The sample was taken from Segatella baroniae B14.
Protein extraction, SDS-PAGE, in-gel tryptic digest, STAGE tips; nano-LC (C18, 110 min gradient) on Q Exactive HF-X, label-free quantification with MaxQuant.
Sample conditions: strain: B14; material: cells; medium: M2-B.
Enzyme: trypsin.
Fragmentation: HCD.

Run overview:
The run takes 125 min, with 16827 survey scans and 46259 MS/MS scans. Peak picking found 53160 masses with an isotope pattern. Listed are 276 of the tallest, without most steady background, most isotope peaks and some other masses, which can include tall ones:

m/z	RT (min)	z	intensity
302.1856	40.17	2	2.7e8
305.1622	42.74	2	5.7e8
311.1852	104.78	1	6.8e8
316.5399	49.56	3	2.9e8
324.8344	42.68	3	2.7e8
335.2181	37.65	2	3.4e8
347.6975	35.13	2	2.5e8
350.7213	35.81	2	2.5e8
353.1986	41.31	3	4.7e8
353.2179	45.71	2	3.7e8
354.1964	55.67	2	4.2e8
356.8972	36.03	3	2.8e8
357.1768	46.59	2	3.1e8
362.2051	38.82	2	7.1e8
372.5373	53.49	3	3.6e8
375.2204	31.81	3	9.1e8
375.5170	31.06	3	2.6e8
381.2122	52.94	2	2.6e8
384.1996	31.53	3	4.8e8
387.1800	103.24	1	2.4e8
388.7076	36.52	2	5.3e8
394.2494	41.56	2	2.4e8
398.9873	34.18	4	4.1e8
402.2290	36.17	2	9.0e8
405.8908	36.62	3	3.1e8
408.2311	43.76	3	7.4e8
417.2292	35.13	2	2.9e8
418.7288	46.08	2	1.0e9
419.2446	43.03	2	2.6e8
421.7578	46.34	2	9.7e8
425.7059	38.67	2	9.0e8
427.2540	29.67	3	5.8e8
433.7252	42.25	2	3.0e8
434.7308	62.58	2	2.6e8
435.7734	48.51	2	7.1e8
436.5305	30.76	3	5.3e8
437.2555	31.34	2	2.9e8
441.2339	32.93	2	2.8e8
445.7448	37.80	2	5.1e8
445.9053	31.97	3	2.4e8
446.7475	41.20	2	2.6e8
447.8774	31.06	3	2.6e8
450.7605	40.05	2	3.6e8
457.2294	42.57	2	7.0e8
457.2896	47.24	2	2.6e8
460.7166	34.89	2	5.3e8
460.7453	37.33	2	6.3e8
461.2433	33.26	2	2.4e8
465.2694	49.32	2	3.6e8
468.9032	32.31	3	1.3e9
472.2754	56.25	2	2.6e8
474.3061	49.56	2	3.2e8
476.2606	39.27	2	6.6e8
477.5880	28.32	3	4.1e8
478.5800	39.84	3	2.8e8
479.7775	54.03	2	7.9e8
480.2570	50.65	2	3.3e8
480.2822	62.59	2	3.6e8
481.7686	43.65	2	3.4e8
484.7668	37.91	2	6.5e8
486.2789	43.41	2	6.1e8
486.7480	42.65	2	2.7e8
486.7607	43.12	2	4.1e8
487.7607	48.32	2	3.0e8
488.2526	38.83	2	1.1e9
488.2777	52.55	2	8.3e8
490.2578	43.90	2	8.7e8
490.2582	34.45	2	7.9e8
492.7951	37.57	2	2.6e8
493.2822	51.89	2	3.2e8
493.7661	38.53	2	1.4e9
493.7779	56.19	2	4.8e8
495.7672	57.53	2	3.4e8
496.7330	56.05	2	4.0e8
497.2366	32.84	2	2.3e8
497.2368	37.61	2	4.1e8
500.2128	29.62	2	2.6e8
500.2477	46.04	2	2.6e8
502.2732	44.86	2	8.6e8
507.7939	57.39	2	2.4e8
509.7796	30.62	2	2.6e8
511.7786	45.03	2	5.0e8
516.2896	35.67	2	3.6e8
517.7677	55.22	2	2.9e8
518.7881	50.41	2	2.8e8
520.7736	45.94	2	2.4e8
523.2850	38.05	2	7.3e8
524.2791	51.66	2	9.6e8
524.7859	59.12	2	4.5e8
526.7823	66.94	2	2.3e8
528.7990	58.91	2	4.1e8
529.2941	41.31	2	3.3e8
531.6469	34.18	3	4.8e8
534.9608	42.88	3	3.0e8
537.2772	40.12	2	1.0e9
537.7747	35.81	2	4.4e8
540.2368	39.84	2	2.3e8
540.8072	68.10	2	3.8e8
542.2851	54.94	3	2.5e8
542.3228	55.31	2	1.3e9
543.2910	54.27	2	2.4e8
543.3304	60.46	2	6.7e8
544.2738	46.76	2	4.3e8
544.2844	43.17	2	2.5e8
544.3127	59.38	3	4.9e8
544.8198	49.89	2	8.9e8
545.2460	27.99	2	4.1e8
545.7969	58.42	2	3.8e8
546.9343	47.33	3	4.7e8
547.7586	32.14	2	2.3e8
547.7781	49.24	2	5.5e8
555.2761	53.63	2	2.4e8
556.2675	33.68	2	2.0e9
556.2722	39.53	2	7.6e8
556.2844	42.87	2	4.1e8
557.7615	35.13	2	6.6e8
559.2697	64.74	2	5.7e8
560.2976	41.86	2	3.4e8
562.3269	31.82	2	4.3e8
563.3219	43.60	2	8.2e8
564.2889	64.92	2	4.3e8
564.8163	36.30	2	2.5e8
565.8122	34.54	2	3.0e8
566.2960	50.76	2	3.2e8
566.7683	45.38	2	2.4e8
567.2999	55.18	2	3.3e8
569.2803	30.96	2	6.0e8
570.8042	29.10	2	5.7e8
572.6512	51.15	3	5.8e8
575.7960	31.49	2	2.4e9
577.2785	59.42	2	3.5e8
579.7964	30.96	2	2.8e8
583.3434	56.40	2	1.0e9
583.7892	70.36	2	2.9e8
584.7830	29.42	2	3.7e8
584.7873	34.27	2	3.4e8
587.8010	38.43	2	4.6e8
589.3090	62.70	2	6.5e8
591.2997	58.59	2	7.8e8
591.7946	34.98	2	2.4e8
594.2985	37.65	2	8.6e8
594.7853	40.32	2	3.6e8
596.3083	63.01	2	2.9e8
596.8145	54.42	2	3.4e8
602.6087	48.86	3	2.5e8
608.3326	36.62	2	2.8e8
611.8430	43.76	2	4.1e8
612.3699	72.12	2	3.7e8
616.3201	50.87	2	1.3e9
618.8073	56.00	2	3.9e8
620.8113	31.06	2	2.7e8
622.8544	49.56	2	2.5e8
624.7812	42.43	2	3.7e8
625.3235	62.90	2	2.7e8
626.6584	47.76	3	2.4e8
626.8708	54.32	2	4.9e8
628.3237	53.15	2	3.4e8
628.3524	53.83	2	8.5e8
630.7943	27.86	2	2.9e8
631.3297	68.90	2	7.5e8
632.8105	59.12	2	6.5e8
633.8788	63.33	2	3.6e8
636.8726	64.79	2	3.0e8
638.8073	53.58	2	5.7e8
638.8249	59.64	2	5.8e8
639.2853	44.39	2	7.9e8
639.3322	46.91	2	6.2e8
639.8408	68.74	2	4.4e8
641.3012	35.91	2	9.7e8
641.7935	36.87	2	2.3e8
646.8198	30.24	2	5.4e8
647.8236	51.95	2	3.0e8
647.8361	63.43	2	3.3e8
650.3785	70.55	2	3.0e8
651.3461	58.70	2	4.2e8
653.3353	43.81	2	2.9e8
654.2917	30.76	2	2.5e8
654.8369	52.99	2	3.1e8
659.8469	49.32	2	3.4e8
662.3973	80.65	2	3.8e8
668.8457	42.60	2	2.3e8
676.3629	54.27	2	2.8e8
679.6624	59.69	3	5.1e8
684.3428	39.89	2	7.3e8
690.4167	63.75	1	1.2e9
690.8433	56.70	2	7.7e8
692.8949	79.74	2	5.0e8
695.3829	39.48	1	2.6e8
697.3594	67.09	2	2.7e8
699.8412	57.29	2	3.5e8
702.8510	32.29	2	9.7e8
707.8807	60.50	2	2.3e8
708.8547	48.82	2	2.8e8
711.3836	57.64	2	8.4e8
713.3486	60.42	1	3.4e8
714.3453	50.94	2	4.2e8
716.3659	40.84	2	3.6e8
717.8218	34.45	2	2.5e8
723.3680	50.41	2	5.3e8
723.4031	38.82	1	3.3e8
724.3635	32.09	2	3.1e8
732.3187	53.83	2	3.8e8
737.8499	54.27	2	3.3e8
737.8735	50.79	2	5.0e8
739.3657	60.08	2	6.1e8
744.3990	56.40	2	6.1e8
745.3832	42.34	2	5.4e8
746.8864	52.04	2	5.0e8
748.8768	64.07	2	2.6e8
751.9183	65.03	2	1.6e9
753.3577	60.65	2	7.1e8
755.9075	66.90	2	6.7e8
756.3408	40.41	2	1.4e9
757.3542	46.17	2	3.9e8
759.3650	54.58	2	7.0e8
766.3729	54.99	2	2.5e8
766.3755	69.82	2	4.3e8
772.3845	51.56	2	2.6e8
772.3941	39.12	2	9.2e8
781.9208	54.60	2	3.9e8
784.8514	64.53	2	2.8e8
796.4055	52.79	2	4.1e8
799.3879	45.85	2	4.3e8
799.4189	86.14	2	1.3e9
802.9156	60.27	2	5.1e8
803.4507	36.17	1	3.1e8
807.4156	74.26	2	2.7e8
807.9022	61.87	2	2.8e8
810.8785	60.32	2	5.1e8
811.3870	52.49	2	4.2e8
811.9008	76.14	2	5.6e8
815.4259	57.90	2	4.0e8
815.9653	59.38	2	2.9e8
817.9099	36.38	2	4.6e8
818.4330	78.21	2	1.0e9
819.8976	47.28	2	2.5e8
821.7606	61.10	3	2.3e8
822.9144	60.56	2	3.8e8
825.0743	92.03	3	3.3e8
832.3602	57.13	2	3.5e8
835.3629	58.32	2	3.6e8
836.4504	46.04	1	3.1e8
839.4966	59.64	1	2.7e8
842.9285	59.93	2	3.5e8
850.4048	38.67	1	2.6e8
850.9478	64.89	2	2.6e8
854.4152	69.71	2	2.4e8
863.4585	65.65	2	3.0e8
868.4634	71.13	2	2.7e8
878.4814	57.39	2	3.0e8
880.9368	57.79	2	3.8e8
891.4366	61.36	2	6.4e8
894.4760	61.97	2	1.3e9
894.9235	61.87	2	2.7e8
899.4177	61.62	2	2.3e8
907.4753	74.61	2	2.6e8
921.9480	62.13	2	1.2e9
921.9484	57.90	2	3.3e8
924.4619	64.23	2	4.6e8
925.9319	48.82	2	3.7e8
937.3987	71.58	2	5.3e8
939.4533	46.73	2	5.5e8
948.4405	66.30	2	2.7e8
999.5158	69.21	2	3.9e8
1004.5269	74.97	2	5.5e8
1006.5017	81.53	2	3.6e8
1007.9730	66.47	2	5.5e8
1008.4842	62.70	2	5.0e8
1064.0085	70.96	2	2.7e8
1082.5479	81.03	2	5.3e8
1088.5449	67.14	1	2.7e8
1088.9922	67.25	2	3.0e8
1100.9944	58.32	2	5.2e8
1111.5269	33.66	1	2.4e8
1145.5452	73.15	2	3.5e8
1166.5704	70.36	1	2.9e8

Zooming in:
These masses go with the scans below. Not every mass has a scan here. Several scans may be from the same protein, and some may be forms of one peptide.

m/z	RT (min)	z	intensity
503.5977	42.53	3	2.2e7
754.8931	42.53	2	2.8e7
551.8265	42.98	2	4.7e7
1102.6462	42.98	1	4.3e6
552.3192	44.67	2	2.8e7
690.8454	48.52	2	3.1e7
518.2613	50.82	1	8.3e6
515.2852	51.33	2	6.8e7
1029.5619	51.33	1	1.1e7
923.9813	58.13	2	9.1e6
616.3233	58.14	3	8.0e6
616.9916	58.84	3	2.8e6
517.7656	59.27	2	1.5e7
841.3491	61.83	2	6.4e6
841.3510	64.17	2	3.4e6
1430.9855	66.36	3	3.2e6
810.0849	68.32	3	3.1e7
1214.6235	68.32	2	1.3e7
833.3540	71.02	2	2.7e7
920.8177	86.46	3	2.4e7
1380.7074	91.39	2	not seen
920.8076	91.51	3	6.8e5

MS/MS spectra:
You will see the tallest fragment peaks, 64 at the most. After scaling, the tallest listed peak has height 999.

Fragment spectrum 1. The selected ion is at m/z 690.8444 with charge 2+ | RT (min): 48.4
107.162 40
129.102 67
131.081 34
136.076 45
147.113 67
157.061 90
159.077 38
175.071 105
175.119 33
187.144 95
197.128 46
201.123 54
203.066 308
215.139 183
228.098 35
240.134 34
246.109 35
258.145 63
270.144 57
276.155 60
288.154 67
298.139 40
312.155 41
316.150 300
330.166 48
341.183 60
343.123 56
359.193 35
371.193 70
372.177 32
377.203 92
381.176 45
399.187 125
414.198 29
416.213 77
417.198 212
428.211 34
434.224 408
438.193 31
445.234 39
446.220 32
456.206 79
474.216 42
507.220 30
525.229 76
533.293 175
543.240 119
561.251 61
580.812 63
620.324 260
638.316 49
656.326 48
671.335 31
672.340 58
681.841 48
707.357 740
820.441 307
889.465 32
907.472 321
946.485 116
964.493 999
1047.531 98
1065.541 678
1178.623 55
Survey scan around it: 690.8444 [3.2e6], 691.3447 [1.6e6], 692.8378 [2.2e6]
Fragment annotation: y1 (147.113), y2 (276.155), y3 (377.203), y4 (434.224), y5 (533.293), y6 (620.324), y7 (707.357), y8 (820.441), y9 (907.472), y10 (964.493), y11 (1065.541), y12 (1178.623), b2 (203.066), b3 (316.150), b4 (417.198), b5 (474.216), b6 (561.251), y1-H2O (129.102), y2-H2O (258.145), y3-H2O (359.193), y4-H2O (416.213), y9-H2O (889.465), y9-H2O++ (445.234), y10-H2O (946.485), y11-H2O (1047.531), y12-H2O++ (580.812), b3-H2O (298.139), b4-H2O (399.187), b5-H2O (456.206), b6-H2O (543.240), b7-H2O (656.326), a2 (175.071), a3 (288.154), precursor-H2O++ (681.841), internal TG-CO (131.081), internal TG (159.077), internal LT-CO (187.144), internal LT-H2O (197.128), internal SI (201.123), internal LT (215.139), internal TGS-H2O (228.098), internal TGS (246.109), internal DLT-H2O (312.155), internal DLT (330.166)
Call: SDLTGSISSVGTEK
Confidence: almost certain, 99%
Lower-ranked matches: none

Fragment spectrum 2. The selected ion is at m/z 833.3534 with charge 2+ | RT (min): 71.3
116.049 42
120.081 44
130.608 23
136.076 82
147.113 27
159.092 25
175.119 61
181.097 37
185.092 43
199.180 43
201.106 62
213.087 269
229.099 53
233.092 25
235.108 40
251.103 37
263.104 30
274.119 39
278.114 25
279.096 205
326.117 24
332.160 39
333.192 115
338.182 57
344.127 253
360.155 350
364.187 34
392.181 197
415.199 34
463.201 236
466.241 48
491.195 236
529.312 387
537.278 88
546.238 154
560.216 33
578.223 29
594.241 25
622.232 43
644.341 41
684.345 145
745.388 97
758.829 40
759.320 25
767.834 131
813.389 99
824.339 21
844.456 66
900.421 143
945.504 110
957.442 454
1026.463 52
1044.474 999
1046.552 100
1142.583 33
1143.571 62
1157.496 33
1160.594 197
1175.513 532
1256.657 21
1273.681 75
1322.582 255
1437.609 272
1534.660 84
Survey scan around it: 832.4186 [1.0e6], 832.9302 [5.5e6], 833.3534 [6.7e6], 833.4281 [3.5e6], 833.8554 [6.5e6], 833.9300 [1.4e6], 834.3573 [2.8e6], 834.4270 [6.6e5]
Fragment annotation: y1 (175.119), y2 (338.182), y3 (466.241), y4 (537.278), y5 (684.345), y6 (813.389), y7 (900.421), y8 (957.442), y9 (1044.474), y10 (1175.513), y11 (1322.582), y12 (1437.609), y13 (1534.660), y13++ (767.834), b2 (229.099), b3 (344.127), b4 (491.195), b5 (622.232), y9-H2O (1026.463), y10-H2O (1157.496), y13-H2O++ (758.829), y13-NH3++ (759.320), b3-H2O (326.117), a2 (201.106), a4 (463.201), a5 (594.241), internal PD-CO (185.092), internal PD (213.087), internal DF-CO (235.108), internal DF (263.104), internal PDF (360.155), Imm-F (120.081), Imm-Y (136.076)
Call: MPDFMSGSEFAQYR
Confidence: almost certain, 99%
Lower-ranked matches: none
Probably co-isolated: YDIINTTVTDPVWK, charge 2, m/z 832.93; its peaks: y1 (147.113), b2 (279.096), y2 (333.192), b3 (392.181), y4 (529.312), y5 (644.341), y6 (745.388), y7 (844.456), y8 (945.504), y9 (1046.552), y10 (1160.594), y11 (1273.681)

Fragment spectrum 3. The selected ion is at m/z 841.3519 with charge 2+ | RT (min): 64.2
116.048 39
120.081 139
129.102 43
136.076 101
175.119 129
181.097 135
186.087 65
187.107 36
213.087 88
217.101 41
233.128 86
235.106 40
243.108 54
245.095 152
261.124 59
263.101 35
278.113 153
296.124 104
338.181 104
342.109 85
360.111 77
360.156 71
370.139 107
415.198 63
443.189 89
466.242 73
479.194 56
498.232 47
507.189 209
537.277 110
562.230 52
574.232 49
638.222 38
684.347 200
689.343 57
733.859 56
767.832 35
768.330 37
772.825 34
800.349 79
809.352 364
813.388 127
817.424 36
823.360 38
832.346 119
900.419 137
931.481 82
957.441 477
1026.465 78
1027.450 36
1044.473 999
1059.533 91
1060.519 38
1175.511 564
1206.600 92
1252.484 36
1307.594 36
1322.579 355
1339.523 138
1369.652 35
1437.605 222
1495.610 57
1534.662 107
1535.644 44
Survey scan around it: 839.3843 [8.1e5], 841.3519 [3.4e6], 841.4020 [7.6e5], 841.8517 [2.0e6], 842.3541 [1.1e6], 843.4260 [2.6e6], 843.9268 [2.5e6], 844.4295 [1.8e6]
Compared with scan 2, the neutral mass is about 16.00 Da heavier. The peaks in common include that scan's y7, y8, y9, y10, y11, y12, y13 and y13++. Moved by the same mass: scan 2's b2 to 245.095, b4 to 507.189.
Fragment annotation: y1 (175.119), y2 (338.181), y3 (466.242), y4 (537.277), y5 (684.347), y6 (813.388), y7 (900.419), y8 (957.441), y9 (1044.473), y10 (1175.511), y11 (1322.579), y12 (1437.605), y13 (1534.662), y13++ (767.832), b2 (245.095), b4 (507.189), y9-H2O (1026.465), y9-NH3 (1027.450), b2-CH4SO (181.097), b3-CH4SO (296.124), b3-H2O (342.109), b4-CH4SO (443.189), b5-CH4SO (574.232), a2 (217.101), a4 (479.194), precursor-CH4SO++ (809.352), precursor-H2O++ (832.346), internal PD (213.087), internal DF-CO (235.106), internal DF (263.101), internal PDF (360.156), Imm-F (120.081), Imm-Y (136.076), y13++ M+1 (768.330)
Call: M(+15.99)PDFMSGSEFAQYR
Confidence: almost certain, 99%
Lower-ranked matches: none

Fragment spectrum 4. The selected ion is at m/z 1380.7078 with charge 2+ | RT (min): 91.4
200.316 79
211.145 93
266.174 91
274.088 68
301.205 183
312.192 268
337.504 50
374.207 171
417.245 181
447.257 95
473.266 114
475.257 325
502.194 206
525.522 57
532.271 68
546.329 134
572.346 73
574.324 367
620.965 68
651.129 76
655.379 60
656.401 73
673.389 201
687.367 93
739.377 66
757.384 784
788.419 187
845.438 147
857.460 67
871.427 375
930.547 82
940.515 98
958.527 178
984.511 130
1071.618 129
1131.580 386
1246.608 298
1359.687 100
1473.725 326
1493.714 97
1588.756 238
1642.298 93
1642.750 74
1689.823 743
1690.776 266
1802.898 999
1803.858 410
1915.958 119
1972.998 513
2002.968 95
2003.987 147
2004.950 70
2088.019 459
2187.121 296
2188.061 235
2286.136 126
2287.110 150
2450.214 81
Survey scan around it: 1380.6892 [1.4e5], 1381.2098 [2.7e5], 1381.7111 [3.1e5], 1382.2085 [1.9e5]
Fragment annotation: y3 (417.245), y4 (532.271), y6 (757.384), y7 (871.427), y8 (984.511), y9 (1131.580), y10 (1246.608), y11 (1359.687), y12 (1473.725), y13 (1588.756), y14 (1689.823), y15 (1802.898), y16 (1915.958), y17 (1972.998), y18 (2088.019), y19 (2187.121), y20 (2286.136), b3 (312.192), b4 (475.257), b5 (574.324), b6 (673.389), b7 (788.419), b8 (845.438), b9 (958.527), b10 (1071.618), y6-H2O (739.377), b6-H2O (655.379), b9-H2O (940.515), a4 (447.257), a5 (546.329), internal PL (211.145), internal PLY (374.207), internal PLYVV (572.346), internal PLYVVD (687.367)
Call: TPLYVVDGIITDNIDFLNPQDIER
Confidence: almost certain, 99%
Lower-ranked matches: none

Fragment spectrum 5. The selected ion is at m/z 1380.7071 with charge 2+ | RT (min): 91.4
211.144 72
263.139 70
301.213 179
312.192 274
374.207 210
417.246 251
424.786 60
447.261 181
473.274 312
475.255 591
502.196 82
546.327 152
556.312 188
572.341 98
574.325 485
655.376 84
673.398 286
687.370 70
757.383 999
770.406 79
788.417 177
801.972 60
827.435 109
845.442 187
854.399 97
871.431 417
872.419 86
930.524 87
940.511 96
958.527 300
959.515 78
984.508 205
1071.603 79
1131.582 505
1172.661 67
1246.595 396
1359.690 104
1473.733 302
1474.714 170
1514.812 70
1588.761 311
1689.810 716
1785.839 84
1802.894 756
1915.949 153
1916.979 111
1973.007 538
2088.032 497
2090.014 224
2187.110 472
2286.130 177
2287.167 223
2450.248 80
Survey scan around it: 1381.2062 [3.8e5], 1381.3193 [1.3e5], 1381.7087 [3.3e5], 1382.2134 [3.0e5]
The same precursor as scan 4 and at about the same time. The peaks in common include that scan's y11, y12, y13, y14, y15, y17, y18 and y19.
Fragment annotation: y3 (417.246), y6 (757.383), y7 (871.431), y8 (984.508), y9 (1131.582), y10 (1246.595), y11 (1359.690), y12 (1473.733), y13 (1588.761), y14 (1689.810), y15 (1802.894), y17 (1973.007), y18 (2088.032), y19 (2187.110), b3 (312.192), b4 (475.255), b5 (574.325), b6 (673.398), b7 (788.417), b8 (845.442), b9 (958.527), b10 (1071.603), b11 (1172.661), b14 (1514.812), y7-NH3 (854.399), b5-H2O (556.312), b6-H2O (655.376), b7-H2O (770.406), b8-H2O (827.435), b9-H2O (940.511), a4 (447.261), a5 (546.327), a9 (930.524), internal PL (211.144), internal YV (263.139), internal PLY (374.207), internal PLYV (473.274), internal PLYVV (572.341), internal PLYVVD (687.370)
Call: TPLYVVDGIITDNIDFLNPQDIER
Confidence: almost certain, 99%
Lower-ranked matches: none

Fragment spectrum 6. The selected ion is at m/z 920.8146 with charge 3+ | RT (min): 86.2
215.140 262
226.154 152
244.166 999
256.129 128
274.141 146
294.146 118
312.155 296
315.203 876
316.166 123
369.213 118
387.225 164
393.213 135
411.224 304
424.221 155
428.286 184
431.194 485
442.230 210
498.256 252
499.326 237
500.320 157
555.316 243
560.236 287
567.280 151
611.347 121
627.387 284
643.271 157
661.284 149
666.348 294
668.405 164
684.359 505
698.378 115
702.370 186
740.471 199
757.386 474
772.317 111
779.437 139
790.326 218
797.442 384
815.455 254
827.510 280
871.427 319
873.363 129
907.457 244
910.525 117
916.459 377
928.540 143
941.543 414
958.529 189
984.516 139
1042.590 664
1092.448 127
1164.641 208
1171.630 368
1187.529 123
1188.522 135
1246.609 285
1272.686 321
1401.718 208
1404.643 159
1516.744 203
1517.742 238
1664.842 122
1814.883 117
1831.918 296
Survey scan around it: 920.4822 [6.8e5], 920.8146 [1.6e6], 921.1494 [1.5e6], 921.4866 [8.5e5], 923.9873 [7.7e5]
Fragment annotation: y2 (244.166), y3 (315.203), y4 (428.286), y5 (499.326), y6 (627.387), y7 (740.471), y8 (827.510), y9 (941.543), y10 (1042.590), y11 (1171.630), y12 (1272.686), y13 (1401.718), y14 (1516.744), y17 (1831.918), y17++ (916.459), b7 (702.370), b8 (815.455), b9 (928.540), y2-H2O (226.154), y17-NH3 (1814.883), y17-H2O++ (907.457), b3-H2O (312.155), b4-H2O (411.224), b5-H2O (498.256), b7-H2O (684.359), b8-H2O (797.442), b9-H2O (910.525), a2 (215.140), internal SVS-H2O (256.129), internal SVS (274.141), internal PAF (316.166), internal ISVS (387.225), internal PAFD (431.194), internal PAFDE (560.236), internal PAFDET (661.284), y14 M+1 (1517.742)
Call: EISVSSVLLPAFDETETNSIQALAPK selected as M+1
Confidence: highly likely, 90%
Lower-ranked matches: none

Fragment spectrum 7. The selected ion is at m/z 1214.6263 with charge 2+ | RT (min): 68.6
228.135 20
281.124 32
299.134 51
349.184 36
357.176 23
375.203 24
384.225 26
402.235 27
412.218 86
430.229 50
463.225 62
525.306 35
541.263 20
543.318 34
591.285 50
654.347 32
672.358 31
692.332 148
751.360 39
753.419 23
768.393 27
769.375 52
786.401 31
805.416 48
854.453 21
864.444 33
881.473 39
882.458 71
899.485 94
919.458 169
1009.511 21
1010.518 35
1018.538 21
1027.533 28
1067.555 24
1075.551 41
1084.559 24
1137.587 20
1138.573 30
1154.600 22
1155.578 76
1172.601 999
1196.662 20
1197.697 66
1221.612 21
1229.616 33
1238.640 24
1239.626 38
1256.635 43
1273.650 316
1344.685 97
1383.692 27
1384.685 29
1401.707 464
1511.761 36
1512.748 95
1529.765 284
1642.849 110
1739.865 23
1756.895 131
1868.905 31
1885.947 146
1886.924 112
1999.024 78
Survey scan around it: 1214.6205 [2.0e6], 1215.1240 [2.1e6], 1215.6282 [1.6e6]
Fragment annotation: y3 (349.184), y4 (463.225), y5 (591.285), y6 (692.332), y7 (805.416), y8 (919.458), y9 (1018.538), y10 (1075.551), y11 (1172.601), y12 (1273.650), y13 (1344.685), y14 (1401.707), y15 (1529.765), y16 (1642.849), y17 (1756.895), y18 (1885.947), y19 (1999.024), b5 (430.229), b6 (543.318), b7 (672.358), b8 (786.401), b9 (899.485), b10 (1027.533), b11 (1084.559), b13 (1256.635), y11-H2O (1154.600), y14-H2O (1383.692), y14-NH3 (1384.685), y15-H2O (1511.761), y15-NH3 (1512.748), y17-NH3 (1739.865), y18-NH3 (1868.905), b4-H2O (299.134), b5-H2O (412.218), b6-H2O (525.306), b7-H2O (654.347), b8-H2O (768.393), b8-NH3 (769.375), b9-H2O (881.473), b9-NH3 (882.458), b10-NH3 (1010.518), b12-H2O (1137.587), b12-NH3 (1138.573), b13-H2O (1238.640), b13-NH3 (1239.626), a5 (402.235), internal NL (228.135), internal IEN (357.176), internal GVNI (384.225)
Call: GATSIIENLQGATPGVNITQNSSR
Confidence: almost certain, 99%
Lower-ranked matches: none

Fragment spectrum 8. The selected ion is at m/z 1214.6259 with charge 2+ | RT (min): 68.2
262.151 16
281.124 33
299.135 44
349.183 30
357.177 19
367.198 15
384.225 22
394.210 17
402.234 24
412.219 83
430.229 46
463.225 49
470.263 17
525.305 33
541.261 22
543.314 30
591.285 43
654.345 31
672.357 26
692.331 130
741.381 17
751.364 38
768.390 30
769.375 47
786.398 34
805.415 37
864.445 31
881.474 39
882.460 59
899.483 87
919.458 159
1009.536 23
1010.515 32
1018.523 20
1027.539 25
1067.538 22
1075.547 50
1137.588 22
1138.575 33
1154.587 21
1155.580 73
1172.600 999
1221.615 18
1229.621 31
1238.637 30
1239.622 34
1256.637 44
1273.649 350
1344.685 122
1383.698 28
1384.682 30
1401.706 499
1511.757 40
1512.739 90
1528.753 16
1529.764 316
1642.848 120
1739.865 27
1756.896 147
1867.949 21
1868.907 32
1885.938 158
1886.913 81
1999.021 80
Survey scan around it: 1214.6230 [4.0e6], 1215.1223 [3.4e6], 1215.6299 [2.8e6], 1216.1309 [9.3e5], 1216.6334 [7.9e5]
Same precursor as scan 7 and at about the same time. Recurring here: scan 7's y12, y13, y14, y15, y16, y17, y18 and y19.
Fragment annotation: y2 (262.151), y3 (349.183), y4 (463.225), y5 (591.285), y6 (692.331), y7 (805.415), y8 (919.458), y9 (1018.523), y10 (1075.547), y11 (1172.600), y12 (1273.649), y13 (1344.685), y14 (1401.706), y15 (1529.764), y16 (1642.848), y17 (1756.896), y18 (1885.938), y19 (1999.021), b5 (430.229), b6 (543.314), b7 (672.357), b8 (786.398), b9 (899.483), b10 (1027.539), b13 (1256.637), y11-H2O (1154.587), y14-H2O (1383.698), y14-NH3 (1384.682), y15-H2O (1511.757), y15-NH3 (1512.739), y17-NH3 (1739.865), y18-NH3 (1868.907), b4-H2O (299.135), b5-H2O (412.219), b6-H2O (525.305), b7-H2O (654.345), b8-H2O (768.390), b8-NH3 (769.375), b9-H2O (881.474), b9-NH3 (882.460), b10-H2O (1009.536), b10-NH3 (1010.515), b11-NH3 (1067.538), b12-H2O (1137.588), b12-NH3 (1138.575), b13-H2O (1238.637), b13-NH3 (1239.622), a5 (402.234), internal IEN (357.177), internal GVNI (384.225), internal IIEN (470.263)
Call: GATSIIENLQGATPGVNITQNSSR
Confidence: almost certain, 99%
Lower-ranked matches: none

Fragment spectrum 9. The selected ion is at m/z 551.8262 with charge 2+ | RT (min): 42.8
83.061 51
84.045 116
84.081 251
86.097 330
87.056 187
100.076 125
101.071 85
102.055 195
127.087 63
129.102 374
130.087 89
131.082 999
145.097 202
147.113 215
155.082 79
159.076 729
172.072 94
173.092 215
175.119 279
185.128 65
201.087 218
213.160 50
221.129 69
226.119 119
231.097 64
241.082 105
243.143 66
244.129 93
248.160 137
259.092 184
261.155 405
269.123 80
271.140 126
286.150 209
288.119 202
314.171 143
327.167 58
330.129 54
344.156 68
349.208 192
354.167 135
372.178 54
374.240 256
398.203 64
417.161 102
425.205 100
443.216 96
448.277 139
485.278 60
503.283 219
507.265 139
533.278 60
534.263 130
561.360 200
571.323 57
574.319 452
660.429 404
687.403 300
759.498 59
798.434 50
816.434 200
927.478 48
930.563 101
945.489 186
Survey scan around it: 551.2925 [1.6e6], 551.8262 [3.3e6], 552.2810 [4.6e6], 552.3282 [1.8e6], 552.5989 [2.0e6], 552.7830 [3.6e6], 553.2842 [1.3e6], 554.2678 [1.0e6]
Fragment annotation: y1 (147.113), y2 (248.160), y3 (349.208), y4 (448.277), y5 (561.360), y6 (660.429), y7 (759.498), y9 (930.563), b2 (173.092), b4 (344.156), y1-H2O (129.102), y1-NH3 (130.087), b2-H2O (155.082), b3-H2O (269.123), a2 (145.097), internal NGV (271.140), Imm-K-NH3 (84.081), Imm-L/I (86.097), Imm-N (87.056)
Call: ATNGVVIVTTK
Confidence: almost certain, 99%
Lower-ranked matches: none
Probably co-isolated: SAEELAEINK, charge 2, m/z 552.28; its peaks: b2 (159.076), y2 (261.155), b3 (288.119), y3 (374.240), b4 (417.161), y4 (503.283), y5 (574.319), y6 (687.403), y8 (945.489)

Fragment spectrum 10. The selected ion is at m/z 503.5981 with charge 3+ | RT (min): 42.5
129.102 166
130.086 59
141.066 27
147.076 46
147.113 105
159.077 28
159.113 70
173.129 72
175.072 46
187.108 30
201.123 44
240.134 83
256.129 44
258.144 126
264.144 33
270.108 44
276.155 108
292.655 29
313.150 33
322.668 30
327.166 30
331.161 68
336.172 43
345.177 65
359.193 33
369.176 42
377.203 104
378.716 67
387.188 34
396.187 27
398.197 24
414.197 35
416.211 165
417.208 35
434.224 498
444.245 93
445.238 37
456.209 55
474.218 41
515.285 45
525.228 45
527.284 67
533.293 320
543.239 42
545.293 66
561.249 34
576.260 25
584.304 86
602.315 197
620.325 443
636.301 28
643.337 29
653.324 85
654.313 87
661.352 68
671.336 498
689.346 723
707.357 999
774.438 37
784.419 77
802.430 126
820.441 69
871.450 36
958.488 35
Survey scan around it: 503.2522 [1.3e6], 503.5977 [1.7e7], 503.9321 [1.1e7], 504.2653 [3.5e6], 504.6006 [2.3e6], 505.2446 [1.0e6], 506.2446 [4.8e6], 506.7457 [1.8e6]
Against scan 1, this peptide measures about 128.10 Da heavier. Shared peaks include scan 1's y1, y2, y3, y4, y5, y6, y7 and y8. Shifted by that mass: scan 1's b2 to 331.161 (b3 here), b3 to 444.245 (b4 here), b4 to 545.293 (b5 here), b5 to 602.315 (b6 here), b6 to 689.346 (b7 here).
Fragment annotation: y1 (147.113), y2 (276.155), y3 (377.203), y4 (434.224), y5 (533.293), y6 (620.325), y7 (707.357), y8 (820.441), b3 (331.161), b4 (444.245), b5 (545.293), b6 (602.315), b7 (689.346), b7++ (345.177), b8 (802.430), b9++ (445.238), y1-H2O (129.102), y1-NH3 (130.086), y2-H2O (258.144), y3-H2O (359.193), y4-H2O (416.211), y5-H2O (515.285), b3-H2O (313.150), b5-H2O (527.284), b5-H2O++ (264.144), b6-H2O (584.304), b6-H2O++ (292.655), b7-H2O (671.336), b7-H2O++ (336.172), b8-H2O (784.419), b9-H2O (871.450), b10-H2O (958.488), a7 (661.352), a8 (774.438), internal TG-H2O (141.066), internal SS-CO (147.076), internal TG (159.077), internal SV-CO (159.113), internal SI-CO (173.129), internal SS (175.072), internal SV (187.108), internal SI (201.123), internal DLTG (387.188)
Call: KSDLTGSISSVGTEK
Confidence: almost certain, 99%
Lower-ranked matches: none

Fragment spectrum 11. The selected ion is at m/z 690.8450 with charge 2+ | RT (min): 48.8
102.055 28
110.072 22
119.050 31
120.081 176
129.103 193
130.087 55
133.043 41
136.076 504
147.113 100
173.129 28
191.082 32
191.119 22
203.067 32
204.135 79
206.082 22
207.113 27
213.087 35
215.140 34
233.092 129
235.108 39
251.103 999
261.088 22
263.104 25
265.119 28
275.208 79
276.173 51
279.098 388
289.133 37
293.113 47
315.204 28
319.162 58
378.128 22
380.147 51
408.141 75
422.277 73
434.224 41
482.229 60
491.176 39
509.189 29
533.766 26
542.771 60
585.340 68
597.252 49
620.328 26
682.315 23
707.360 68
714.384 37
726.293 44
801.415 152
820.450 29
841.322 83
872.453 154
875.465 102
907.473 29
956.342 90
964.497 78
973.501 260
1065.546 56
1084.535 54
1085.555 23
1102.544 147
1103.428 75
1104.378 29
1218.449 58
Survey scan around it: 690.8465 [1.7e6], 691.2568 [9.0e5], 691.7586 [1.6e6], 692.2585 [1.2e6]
The same precursor as scan 1 and at about the same time. Shared peaks include that scan's y1, y4, y6, y7, y8, y9, y10 and y11.
Fragment annotation: y1 (147.113), y4 (434.224), y6 (620.328), y7 (707.360), y8 (820.450), y9 (907.473), y10 (964.497), y11 (1065.546), b2 (203.067), y1-H2O (129.103), y1-NH3 (130.087), Imm-E (102.055)
Call: SDLTGSISSVGTEK
Confidence: highly likely, 90%
Lower-ranked matches: none
Probably co-isolated: DYETASEYFKK, charge 2, m/z 690.82; its peaks: y2 (275.208), b2 (279.098), b3 (408.141), y3 (422.277), b4 (509.189), y4 (585.340), y5 (714.384), y6 (801.415), y7 (872.453), y8 (973.501), y9 (1102.544)

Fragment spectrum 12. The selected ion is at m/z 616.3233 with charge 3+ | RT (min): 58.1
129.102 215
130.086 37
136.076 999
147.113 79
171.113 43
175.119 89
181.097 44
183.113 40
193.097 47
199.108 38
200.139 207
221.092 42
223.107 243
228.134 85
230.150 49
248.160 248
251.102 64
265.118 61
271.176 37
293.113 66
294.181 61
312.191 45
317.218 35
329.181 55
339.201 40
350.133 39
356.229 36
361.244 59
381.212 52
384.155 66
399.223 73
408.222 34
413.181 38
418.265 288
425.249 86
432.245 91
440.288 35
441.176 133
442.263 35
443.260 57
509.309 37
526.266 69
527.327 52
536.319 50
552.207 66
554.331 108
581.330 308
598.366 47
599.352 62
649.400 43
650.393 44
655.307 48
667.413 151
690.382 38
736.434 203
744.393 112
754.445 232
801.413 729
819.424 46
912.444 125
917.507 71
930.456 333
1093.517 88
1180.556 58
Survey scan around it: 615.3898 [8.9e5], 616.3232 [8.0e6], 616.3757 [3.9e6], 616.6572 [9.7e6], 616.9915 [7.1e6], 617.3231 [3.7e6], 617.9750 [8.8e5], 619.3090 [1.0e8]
Fragment annotation: y1 (147.113), y2 (248.160), y3 (361.244), y4 (418.265), y5 (581.330), y6 (744.393), y7 (801.413), y8 (930.456), y9 (1093.517), y10 (1180.556), b2 (228.134), b3 (356.229), b5 (554.331), b6 (667.413), b7 (754.445), b8 (917.507), y1-H2O (129.102), y1-NH3 (130.086), y2-H2O (230.150), y8-H2O (912.444), b3-NH3 (339.201), b5-H2O (536.319), b6-H2O (649.400), b6-NH3 (650.393), b7-H2O (736.434), a2 (200.139), internal GI (171.113), internal PT-H2O (181.097), internal GY-CO (193.097), internal PT (199.108), internal GY (221.092), internal SY-CO (223.107), internal SY (251.102), internal YE-CO (265.118), internal YE (293.113), internal PTI-H2O (294.181), internal PTI (312.191), internal YEG (350.133), internal GYY (384.155), internal PTIS (399.223), internal LKPT (440.288), internal GYYG (441.176), Imm-Y (136.076)
Call: NLKPTISYEGYYGITK
Confidence: almost certain, 99%
Lower-ranked matches: none

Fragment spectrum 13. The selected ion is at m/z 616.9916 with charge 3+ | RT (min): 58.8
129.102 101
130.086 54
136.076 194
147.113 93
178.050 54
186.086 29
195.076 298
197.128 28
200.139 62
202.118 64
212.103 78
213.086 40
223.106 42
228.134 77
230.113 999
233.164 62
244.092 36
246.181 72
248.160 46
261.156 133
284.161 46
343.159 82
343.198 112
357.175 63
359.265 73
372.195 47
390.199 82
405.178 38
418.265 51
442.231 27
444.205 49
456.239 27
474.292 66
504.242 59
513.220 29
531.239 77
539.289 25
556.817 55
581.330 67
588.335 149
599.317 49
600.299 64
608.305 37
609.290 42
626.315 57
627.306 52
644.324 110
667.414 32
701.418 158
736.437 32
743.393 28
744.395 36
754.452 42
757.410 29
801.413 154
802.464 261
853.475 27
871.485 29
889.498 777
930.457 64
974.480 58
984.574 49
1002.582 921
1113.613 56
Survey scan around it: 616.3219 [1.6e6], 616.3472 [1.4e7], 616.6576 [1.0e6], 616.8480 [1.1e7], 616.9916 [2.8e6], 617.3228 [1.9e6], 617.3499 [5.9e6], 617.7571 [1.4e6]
Fragment annotation: y1 (147.113), y2 (248.160), y4 (418.265), y5 (581.330), y6 (744.395), y7 (801.413), y8 (930.457), b2 (228.134), b6 (667.414), b7 (754.452), y1-H2O (129.102), y1-NH3 (130.086), b7-H2O (736.437), a2 (200.139), Imm-Y (136.076)
Call: NLKPTISYEGYYGITK selected as M+2
Confidence: highly likely, 90%
Lower-ranked matches: none

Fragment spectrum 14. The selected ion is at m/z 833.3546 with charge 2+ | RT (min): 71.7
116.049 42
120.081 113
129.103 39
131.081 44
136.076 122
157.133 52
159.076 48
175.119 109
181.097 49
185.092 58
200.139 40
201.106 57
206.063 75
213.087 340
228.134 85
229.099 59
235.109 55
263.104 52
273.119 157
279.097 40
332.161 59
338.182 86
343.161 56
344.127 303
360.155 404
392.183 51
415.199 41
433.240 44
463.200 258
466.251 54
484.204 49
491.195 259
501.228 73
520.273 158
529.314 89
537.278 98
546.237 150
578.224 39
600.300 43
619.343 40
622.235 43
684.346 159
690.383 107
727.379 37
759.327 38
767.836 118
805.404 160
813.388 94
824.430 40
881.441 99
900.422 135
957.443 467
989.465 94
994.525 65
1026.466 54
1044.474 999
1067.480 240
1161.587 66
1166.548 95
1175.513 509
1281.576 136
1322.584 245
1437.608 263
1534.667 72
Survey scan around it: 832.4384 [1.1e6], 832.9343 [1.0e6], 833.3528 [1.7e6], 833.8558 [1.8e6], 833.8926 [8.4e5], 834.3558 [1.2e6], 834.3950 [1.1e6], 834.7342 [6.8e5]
The same precursor as scan 2 and at about the same time. Shared peaks include scan 2's y7, y8, y9, y10, y11, y12, y13 and y13++.
Fragment annotation: y1 (175.119), y2 (338.182), y4 (537.278), y5 (684.346), y6 (813.388), y7 (900.422), y8 (957.443), y9 (1044.474), y10 (1175.513), y11 (1322.584), y12 (1437.608), y13 (1534.667), y13++ (767.836), b2 (229.099), b3 (344.127), b4 (491.195), b5 (622.235), y9-H2O (1026.466), y13-NH3++ (759.327), a2 (201.106), a4 (463.200), internal PD-CO (185.092), internal PD (213.087), internal DF-CO (235.109), internal DF (263.104), internal PDF (360.155), internal PDFMS (578.224), Imm-F (120.081), Imm-Y (136.076)
Call: MPDFMSGSEFAQYR
Confidence: almost certain, 99%
Lower-ranked matches: none

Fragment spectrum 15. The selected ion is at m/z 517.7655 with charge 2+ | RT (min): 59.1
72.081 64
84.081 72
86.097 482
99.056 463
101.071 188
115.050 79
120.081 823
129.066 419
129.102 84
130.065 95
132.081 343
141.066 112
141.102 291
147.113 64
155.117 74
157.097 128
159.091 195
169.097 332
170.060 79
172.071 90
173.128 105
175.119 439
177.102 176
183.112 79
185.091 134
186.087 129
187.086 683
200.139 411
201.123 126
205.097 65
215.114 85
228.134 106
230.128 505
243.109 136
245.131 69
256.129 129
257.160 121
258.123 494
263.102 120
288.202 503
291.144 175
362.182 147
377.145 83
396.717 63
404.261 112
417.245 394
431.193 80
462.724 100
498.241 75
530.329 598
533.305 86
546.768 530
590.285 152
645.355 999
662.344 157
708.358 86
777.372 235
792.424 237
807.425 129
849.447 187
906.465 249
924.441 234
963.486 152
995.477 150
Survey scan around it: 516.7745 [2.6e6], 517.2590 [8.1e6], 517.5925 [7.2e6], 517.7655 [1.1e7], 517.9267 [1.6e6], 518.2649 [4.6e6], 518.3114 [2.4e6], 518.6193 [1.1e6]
Fragment annotation: y1 (175.119), y2 (288.202), y3 (417.245), y4 (530.329), y5 (645.355), y6 (792.424), y6++ (396.717), y7 (849.447), y8 (906.465), y9 (963.486), b2 (129.066), b3 (186.087), b4 (243.109), a2 (101.071), a4 (215.114), internal GG (115.050), internal GGG (172.071), internal GF-CO (177.102), internal GF (205.097), internal FD (263.102), internal GGFD (377.145), Imm-L/I (86.097), Imm-F (120.081)
Call: AGGGFDIEIR
Confidence: almost certain, 99%
Lower-ranked matches: none

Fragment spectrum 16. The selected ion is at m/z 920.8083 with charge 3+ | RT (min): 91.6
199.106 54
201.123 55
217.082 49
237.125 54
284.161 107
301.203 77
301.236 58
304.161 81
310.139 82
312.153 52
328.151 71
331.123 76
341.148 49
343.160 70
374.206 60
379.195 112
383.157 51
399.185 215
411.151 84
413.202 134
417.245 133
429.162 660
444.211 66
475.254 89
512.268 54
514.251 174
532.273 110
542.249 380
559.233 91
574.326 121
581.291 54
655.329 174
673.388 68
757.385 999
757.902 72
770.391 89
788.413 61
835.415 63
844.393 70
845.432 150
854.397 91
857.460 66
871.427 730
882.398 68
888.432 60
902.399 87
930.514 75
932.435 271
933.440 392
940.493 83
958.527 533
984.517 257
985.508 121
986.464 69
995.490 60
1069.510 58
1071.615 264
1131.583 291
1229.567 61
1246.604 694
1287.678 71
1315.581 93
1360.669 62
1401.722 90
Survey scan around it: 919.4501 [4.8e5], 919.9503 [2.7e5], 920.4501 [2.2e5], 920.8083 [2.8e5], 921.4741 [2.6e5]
The same neutral mass as scan 4, at another charge and at about the same time. The peaks in common include that scan's b10, y3, y4, y6, y7, y8, y9 and y10.
Fragment annotation: y2 (304.161), y3 (417.245), y4 (532.273), y6 (757.385), y6++ (379.195), y7 (871.427), y8 (984.517), y9 (1131.583), y10 (1246.604), b2 (199.106), b4 (475.254), b5 (574.326), b6 (673.388), b7 (788.413), b8 (845.432), b9 (958.527), b10 (1071.615), b12 (1287.678), b13 (1401.722), y7-NH3 (854.397), y10-NH3 (1229.567), internal TD (217.082), internal TDN (331.123), internal PQD (341.148), internal DNI (343.160), internal PLY (374.206), internal ITDN (444.211)
Call: TPLYVVDGIITDNIDFLNPQDIER
Confidence: almost certain, 99%
Lower-ranked matches: none

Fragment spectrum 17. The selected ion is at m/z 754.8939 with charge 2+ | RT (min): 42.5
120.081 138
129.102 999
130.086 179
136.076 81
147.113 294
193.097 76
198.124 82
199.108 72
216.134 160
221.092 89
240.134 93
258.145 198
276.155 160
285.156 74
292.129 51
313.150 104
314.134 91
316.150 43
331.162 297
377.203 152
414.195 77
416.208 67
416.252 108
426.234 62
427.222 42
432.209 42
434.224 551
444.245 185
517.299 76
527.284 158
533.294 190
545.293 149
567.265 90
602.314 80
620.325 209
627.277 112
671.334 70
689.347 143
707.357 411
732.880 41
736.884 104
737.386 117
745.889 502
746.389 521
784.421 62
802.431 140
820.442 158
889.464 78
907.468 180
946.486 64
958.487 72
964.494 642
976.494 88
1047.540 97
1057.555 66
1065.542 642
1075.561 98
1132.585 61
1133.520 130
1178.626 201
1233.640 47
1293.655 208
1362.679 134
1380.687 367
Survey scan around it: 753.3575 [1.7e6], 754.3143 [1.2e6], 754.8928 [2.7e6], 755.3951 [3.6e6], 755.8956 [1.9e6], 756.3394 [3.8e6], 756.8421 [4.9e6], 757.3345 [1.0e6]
Same neutral mass as scan 10, at another charge and at about the same time. Recurring here: scan 10's y1, y2, y3, y4, y5, y6, y7 and y8.
Fragment annotation: y1 (147.113), y2 (276.155), y3 (377.203), y4 (434.224), y5 (533.294), y6 (620.325), y7 (707.357), y8 (820.442), y9 (907.468), y10 (964.494), y11 (1065.542), y12 (1178.626), y13 (1293.655), y14 (1380.687), b2 (216.134), b3 (331.162), b4 (444.245), b5 (545.293), b6 (602.314), b7 (689.347), b8 (802.431), b9 (889.464), b10 (976.494), b11 (1075.561), b12 (1132.585), b13 (1233.640), b14 (1362.679), y1-H2O (129.102), y1-NH3 (130.086), y2-H2O (258.145), y10-H2O (946.486), y11-H2O (1047.540), b2-H2O (198.124), b2-NH3 (199.108), b3-H2O (313.150), b3-NH3 (314.134), b4-H2O (426.234), b4-NH3 (427.222), b5-H2O (527.284), b7-H2O (671.334), b8-H2O (784.421), b10-H2O (958.487), b11-H2O (1057.555), a4 (416.252), a5 (517.299), precursor-H2O++ (745.889), internal SDL (316.150), precursor-H2O++ M+1 (746.389)
Call: KSDLTGSISSVGTEK
Confidence: almost certain, 99%
Lower-ranked matches: none

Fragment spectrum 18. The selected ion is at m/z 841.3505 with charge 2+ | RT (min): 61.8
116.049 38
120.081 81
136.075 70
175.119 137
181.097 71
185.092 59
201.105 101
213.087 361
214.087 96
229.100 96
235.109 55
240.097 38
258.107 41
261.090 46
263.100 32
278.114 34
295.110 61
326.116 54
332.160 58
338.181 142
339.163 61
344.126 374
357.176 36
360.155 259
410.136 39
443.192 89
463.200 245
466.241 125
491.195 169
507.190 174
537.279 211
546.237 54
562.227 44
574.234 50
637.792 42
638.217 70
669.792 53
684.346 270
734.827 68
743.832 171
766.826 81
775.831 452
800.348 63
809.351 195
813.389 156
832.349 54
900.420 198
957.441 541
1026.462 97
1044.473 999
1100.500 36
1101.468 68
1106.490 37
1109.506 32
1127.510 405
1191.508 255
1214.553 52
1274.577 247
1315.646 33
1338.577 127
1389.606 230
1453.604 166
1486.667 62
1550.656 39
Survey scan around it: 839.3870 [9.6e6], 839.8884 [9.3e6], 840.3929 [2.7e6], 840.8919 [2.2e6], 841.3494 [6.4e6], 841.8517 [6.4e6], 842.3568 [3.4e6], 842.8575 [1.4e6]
The same precursor as scan 3, but 2 min earlier. A modification may sit on another residue here, which would move the fragments between the two sites. Shared peaks include that scan's y2, y3, y4, y5, y6, y7, y8 and y9.
Fragment annotation: y1 (175.119), y2 (338.181), y3 (466.241), y4 (537.279), y5 (684.346), y6 (813.389), y7 (900.420), y8 (957.441), y9 (1044.473), y10 (1191.508), y11 (1338.577), y11++ (669.792), y12 (1453.604), y13 (1550.656), y13++ (775.831), b2 (229.100), b3 (344.126), b4 (491.195), y9-H2O (1026.462), y10-CH4SO (1127.510), y11-CH4SO (1274.577), y11-CH4SO++ (637.792), y12-CH4SO (1389.606), y13-CH4SO (1486.667), y13-CH4SO++ (743.832), y13-H2O++ (766.826), b3-H2O (326.116), b5-CH4SO (574.234), a2 (201.105), a4 (463.200), precursor-CH4SO++ (809.351), precursor-H2O++ (832.349), internal PD-CO (185.092), internal PD (213.087), internal DF-CO (235.109), internal DF (263.100), internal FM(+15.99) (295.110), internal PDF (360.155), internal DFM(+15.99) (410.136), internal PDFM(+15.99) (507.190), Imm-F (120.081), Imm-Y (136.075)
Call: MPDFM(+15.99)SGSEFAQYR
Confidence: almost certain, 99%
Lower-ranked matches: none

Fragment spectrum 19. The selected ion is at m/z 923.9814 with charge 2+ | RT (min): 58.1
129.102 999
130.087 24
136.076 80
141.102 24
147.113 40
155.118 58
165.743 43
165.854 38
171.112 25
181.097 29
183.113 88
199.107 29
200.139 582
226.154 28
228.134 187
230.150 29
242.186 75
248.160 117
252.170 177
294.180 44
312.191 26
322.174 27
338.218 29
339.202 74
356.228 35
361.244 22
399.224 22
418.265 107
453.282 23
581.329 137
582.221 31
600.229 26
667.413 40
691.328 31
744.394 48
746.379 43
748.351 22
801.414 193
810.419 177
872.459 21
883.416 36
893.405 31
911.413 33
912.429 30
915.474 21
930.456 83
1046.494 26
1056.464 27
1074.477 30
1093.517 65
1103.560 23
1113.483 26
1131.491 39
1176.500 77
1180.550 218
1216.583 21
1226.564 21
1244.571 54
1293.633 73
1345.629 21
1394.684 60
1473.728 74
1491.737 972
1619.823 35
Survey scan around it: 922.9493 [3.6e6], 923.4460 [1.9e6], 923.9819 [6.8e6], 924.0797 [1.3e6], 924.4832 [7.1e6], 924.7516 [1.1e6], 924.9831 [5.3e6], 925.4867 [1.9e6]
Same neutral mass as scan 12, in a different charge state and at about the same time. Recurring here: that scan's y3, y4, y5, y6, y7, y8, y9 and y10.
Fragment annotation: y1 (147.113), y2 (248.160), y3 (361.244), y4 (418.265), y5 (581.329), y6 (744.394), y7 (801.414), y8 (930.456), y9 (1093.517), y10 (1180.550), y11 (1293.633), y12 (1394.684), y13 (1491.737), y14 (1619.823), y14++ (810.419), b2 (228.134), b3 (356.228), b4 (453.282), b6 (667.413), y1-H2O (129.102), y1-NH3 (130.087), y2-H2O (230.150), y13-H2O (1473.728), b3-H2O (338.218), b3-NH3 (339.202), a2 (200.139), precursor-NH3++ (915.474), internal GI (171.112), internal PT-H2O (181.097), internal PT (199.107), internal KP (226.154), internal LK (242.186), internal PTI-H2O (294.180), internal PTI (312.191), internal PTIS (399.224), internal PTISYE (691.328), Imm-Y (136.076)
Call: NLKPTISYEGYYGITK
Confidence: almost certain, 99%
Lower-ranked matches: none

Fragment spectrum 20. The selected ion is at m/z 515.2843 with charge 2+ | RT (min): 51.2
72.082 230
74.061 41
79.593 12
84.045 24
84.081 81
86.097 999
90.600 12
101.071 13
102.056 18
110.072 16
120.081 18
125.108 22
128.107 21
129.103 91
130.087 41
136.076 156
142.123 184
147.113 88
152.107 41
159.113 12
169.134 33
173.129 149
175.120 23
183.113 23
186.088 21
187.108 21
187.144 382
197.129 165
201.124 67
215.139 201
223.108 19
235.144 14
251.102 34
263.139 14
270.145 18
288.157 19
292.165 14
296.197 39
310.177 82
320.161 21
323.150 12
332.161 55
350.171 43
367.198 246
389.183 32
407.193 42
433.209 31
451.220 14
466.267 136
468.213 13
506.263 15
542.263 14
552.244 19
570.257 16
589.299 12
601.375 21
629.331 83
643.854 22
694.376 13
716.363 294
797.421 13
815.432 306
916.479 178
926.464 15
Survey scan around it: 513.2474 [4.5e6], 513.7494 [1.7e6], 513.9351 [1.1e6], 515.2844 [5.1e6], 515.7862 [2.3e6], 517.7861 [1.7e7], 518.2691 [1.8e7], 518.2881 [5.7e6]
Fragment annotation: y1 (147.113), y2 (310.177), y3 (367.198), y4 (466.267), y5 (629.331), y6 (716.363), y7 (815.432), y8 (916.479), b2 (215.139), y1-H2O (129.103), y1-NH3 (130.087), y2-H2O (292.165), y3-NH3 (350.171), y7-H2O (797.421), b2-H2O (197.129), b3-H2O (296.197), a2 (187.144), internal VS-CO (159.113), internal TV-CO (173.129), internal TV-H2O (183.113), internal VS (187.108), internal TV (201.124), internal SY-CO (223.108), internal YV-CO (235.144), internal SY (251.102), internal YV (263.139), internal TVS-H2O (270.145), internal TVS (288.157), internal YVG (320.161), internal SYVG (407.193), internal TVSY (451.220), Imm-V (72.082), Imm-T (74.061), Imm-K-NH3 (84.081), Imm-L/I (86.097), Imm-Y (136.076)
Call: ITVSYVGYK
Confidence: almost certain, 99%
Lower-ranked matches: none

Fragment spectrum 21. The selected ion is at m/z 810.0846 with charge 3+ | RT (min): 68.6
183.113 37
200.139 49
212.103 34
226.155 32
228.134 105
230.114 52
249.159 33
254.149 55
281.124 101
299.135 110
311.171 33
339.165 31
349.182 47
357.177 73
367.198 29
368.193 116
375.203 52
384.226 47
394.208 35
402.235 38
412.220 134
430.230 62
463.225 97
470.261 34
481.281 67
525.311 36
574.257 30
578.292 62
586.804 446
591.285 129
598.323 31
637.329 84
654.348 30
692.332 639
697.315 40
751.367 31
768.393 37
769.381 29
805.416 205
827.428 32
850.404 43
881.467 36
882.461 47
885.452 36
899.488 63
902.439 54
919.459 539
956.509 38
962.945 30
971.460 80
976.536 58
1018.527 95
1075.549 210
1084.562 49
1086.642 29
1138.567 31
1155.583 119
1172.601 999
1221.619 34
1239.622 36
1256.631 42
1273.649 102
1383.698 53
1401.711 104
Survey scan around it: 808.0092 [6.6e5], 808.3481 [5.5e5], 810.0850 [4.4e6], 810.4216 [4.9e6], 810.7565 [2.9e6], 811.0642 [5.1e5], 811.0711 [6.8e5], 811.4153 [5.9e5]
Same neutral mass as scan 8, in a different charge state and at about the same time. Recurring here: that scan's y6, y7, y8, y9, y10, y11, y12 and y14.
Fragment annotation: y3 (349.182), y4 (463.225), y5 (591.285), y6 (692.332), y7 (805.416), y8 (919.459), y9 (1018.527), y10 (1075.549), y11 (1172.601), y11++ (586.804), y12 (1273.649), y12++ (637.329), y14 (1401.711), b3 (230.114), b5 (430.230), b9 (899.488), b11 (1084.562), y5-NH3 (574.257), y7-H2O++ (394.208), y8-NH3 (902.439), y11-NH3++ (578.292), y14-H2O (1383.698), b3-H2O (212.103), b4-H2O (299.135), b5-H2O (412.220), b7-H2O (654.348), b8-H2O (768.393), b9-H2O (881.467), b9-NH3 (882.461), b12-NH3 (1138.567), b13-NH3 (1239.622), a5 (402.235), internal NL-CO (200.139), internal NL (228.134), internal PGV (254.149), internal IEN-H2O (339.165), internal IEN (357.177), internal PGVN (368.193), internal GVNI (384.226), internal IIEN (470.261)
Call: GATSIIENLQGATPGVNITQNSSR
Confidence: almost certain, 99%
Lower-ranked matches: none

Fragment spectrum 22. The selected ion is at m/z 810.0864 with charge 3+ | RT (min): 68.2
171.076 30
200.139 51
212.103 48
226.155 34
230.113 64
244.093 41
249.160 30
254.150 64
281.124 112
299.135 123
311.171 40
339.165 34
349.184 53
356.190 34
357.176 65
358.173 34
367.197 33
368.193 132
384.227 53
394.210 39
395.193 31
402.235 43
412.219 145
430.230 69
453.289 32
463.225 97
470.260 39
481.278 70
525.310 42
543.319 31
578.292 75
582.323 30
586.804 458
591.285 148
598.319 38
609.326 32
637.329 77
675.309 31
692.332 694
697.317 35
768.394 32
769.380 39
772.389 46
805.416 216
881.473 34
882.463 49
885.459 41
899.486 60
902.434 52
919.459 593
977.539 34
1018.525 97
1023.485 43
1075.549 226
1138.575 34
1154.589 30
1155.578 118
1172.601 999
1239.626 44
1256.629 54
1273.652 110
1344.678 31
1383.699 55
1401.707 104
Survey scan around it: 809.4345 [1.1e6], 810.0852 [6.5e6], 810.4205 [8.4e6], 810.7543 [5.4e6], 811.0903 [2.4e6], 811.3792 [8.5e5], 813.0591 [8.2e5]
Same neutral mass as scan 8, at another charge and at about the same time. Recurring here: that scan's y7, y8, y9, y10, y11, y12, y13 and y14.
Fragment annotation: y3 (349.184), y4 (463.225), y5 (591.285), y6 (692.332), y7 (805.416), y8 (919.459), y9 (1018.525), y10 (1075.549), y11 (1172.601), y11++ (586.804), y12 (1273.652), y12++ (637.329), y13 (1344.678), y14 (1401.707), b3 (230.113), b5 (430.230), b9 (899.486), y6-NH3 (675.309), y7-H2O++ (394.210), y8-NH3 (902.434), y11-H2O (1154.589), y11-NH3++ (578.292), y14-H2O (1383.699), b3-H2O (212.103), b4-H2O (299.135), b5-H2O (412.219), b8-H2O (768.394), b8-NH3 (769.380), b9-H2O (881.473), b9-NH3 (882.463), b12-NH3 (1138.575), b13-NH3 (1239.626), a5 (402.235), internal EN (244.093), internal PGV (254.150), internal IEN-H2O (339.165), internal NLQ (356.190), internal IEN (357.176), internal QGAT (358.173), internal PGVN (368.193), internal GVNI (384.227), internal IIEN (470.260), internal PGVNI (481.278), internal PGVNIT (582.323)
Call: GATSIIENLQGATPGVNITQNSSR
Confidence: almost certain, 99%
Lower-ranked matches: none

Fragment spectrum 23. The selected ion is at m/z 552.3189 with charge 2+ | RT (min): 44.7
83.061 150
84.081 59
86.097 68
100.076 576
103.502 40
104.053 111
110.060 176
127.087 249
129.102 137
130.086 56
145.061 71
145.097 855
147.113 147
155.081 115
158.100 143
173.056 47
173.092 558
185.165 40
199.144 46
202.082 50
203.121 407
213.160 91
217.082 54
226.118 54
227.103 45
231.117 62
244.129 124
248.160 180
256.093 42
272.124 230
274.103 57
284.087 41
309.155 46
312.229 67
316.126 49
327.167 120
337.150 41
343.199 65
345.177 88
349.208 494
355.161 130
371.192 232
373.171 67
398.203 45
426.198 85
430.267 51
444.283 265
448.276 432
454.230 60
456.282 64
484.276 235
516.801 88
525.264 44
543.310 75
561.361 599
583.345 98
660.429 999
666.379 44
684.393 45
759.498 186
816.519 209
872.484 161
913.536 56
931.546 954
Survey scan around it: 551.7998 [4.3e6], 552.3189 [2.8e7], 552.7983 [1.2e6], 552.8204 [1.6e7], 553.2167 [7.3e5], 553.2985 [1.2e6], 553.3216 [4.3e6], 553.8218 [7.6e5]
Against scan 9, this peptide measures about 0.99 Da heavier. The peaks in common include that scan's b2, y1, y2, y3, y4, y5, y6 and y7. Shifted by that mass: that scan's y9 to 931.546.
Fragment annotation: y1 (147.113), y2 (248.160), y3 (349.208), y4 (448.276), y5 (561.361), y6 (660.429), y7 (759.498), y8 (816.519), y9 (931.546), y10++ (516.801), b2 (173.092), y1-H2O (129.102), y1-NH3 (130.086), y4-H2O (430.267), y9-H2O (913.536), b2-H2O (155.081), b5-H2O (426.198), b6-H2O (525.264), a2 (145.097), precursor-H2O++ (543.310), internal N(+0.98)G-CO (145.061), internal N(+0.98)G (173.056), internal VI-CO (185.165), internal VV (199.144), internal VI (213.160), internal TN(+0.98) (217.082), internal TN(+0.98)G-H2O (256.093), internal N(+0.98)GV (272.124), internal TN(+0.98)G (274.103), internal VVI (312.229), internal N(+0.98)GVV (371.192), internal TN(+0.98)GV (373.171), Imm-K-NH3 (84.081), Imm-L/I (86.097)
Call: ATN(+0.98)GVVIVTTK
Confidence: almost certain, 99%
Lower-ranked matches: none

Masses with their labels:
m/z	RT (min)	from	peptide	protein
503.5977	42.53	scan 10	KSDLTGSISSVGTEK	Outer membrane protein (D8DT53)
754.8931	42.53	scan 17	KSDLTGSISSVGTEK	Outer membrane protein (D8DT53)
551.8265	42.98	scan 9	ATNGVVIVTTK	Outer membrane protein (D8DT53)
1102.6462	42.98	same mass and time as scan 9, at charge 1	ATNGVVIVTTK	Outer membrane protein (D8DT53)
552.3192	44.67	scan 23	ATN(+0.98)GVVIVTTK	Outer membrane protein (D8DT53)
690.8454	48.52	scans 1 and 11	SDLTGSISSVGTEK	Outer membrane protein (D8DT53)
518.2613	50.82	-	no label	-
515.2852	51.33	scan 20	ITVSYVGYK	Outer membrane protein (D8DT53)
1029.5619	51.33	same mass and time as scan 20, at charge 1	ITVSYVGYK	Outer membrane protein (D8DT53)
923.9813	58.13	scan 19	NLKPTISYEGYYGITK	Outer membrane protein (D8DT53)
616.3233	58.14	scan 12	NLKPTISYEGYYGITK	Outer membrane protein (D8DT53)
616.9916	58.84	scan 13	NLKPTISYEGYYGITK selected as M+2	Outer membrane protein (D8DT53)
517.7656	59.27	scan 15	AGGGFDIEIR	Outer membrane protein (D8DT53)
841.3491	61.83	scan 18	MPDFM(+15.99)SGSEFAQYR	Outer membrane protein (D8DT53)
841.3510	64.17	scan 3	M(+15.99)PDFMSGSEFAQYR	Outer membrane protein (D8DT53)
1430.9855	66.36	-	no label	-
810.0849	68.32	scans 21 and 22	GATSIIENLQGATPGVNITQNSSR	Outer membrane protein (D8DT53)
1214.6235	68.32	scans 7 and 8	GATSIIENLQGATPGVNITQNSSR	Outer membrane protein (D8DT53)
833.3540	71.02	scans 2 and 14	MPDFMSGSEFAQYR	Outer membrane protein (D8DT53)
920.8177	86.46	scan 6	EISVSSVLLPAFDETETNSIQALAPK selected as M+1	HYDIN/VesB/CFA65-like Ig-like domain-containing protein (D8DVM6)
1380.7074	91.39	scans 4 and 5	TPLYVVDGIITDNIDFLNPQDIER	Outer membrane protein (D8DT53)
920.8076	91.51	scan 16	TPLYVVDGIITDNIDFLNPQDIER	Outer membrane protein (D8DT53)

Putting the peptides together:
- Scans 1, 2, 3, 4, 5, 7, 8, 9, 10, 11, 12, 13, 14, 15, 16, 17, 18, 19, 20, 21, 22 and 23: 9 peptides of Outer membrane protein (PBR_0732, D8DT53, Segatella baroniae). These scans cover residues 71-79, 115-129, 134-167, 177-200, 217-227, 236-251 and 255-268 of its 1106 residues.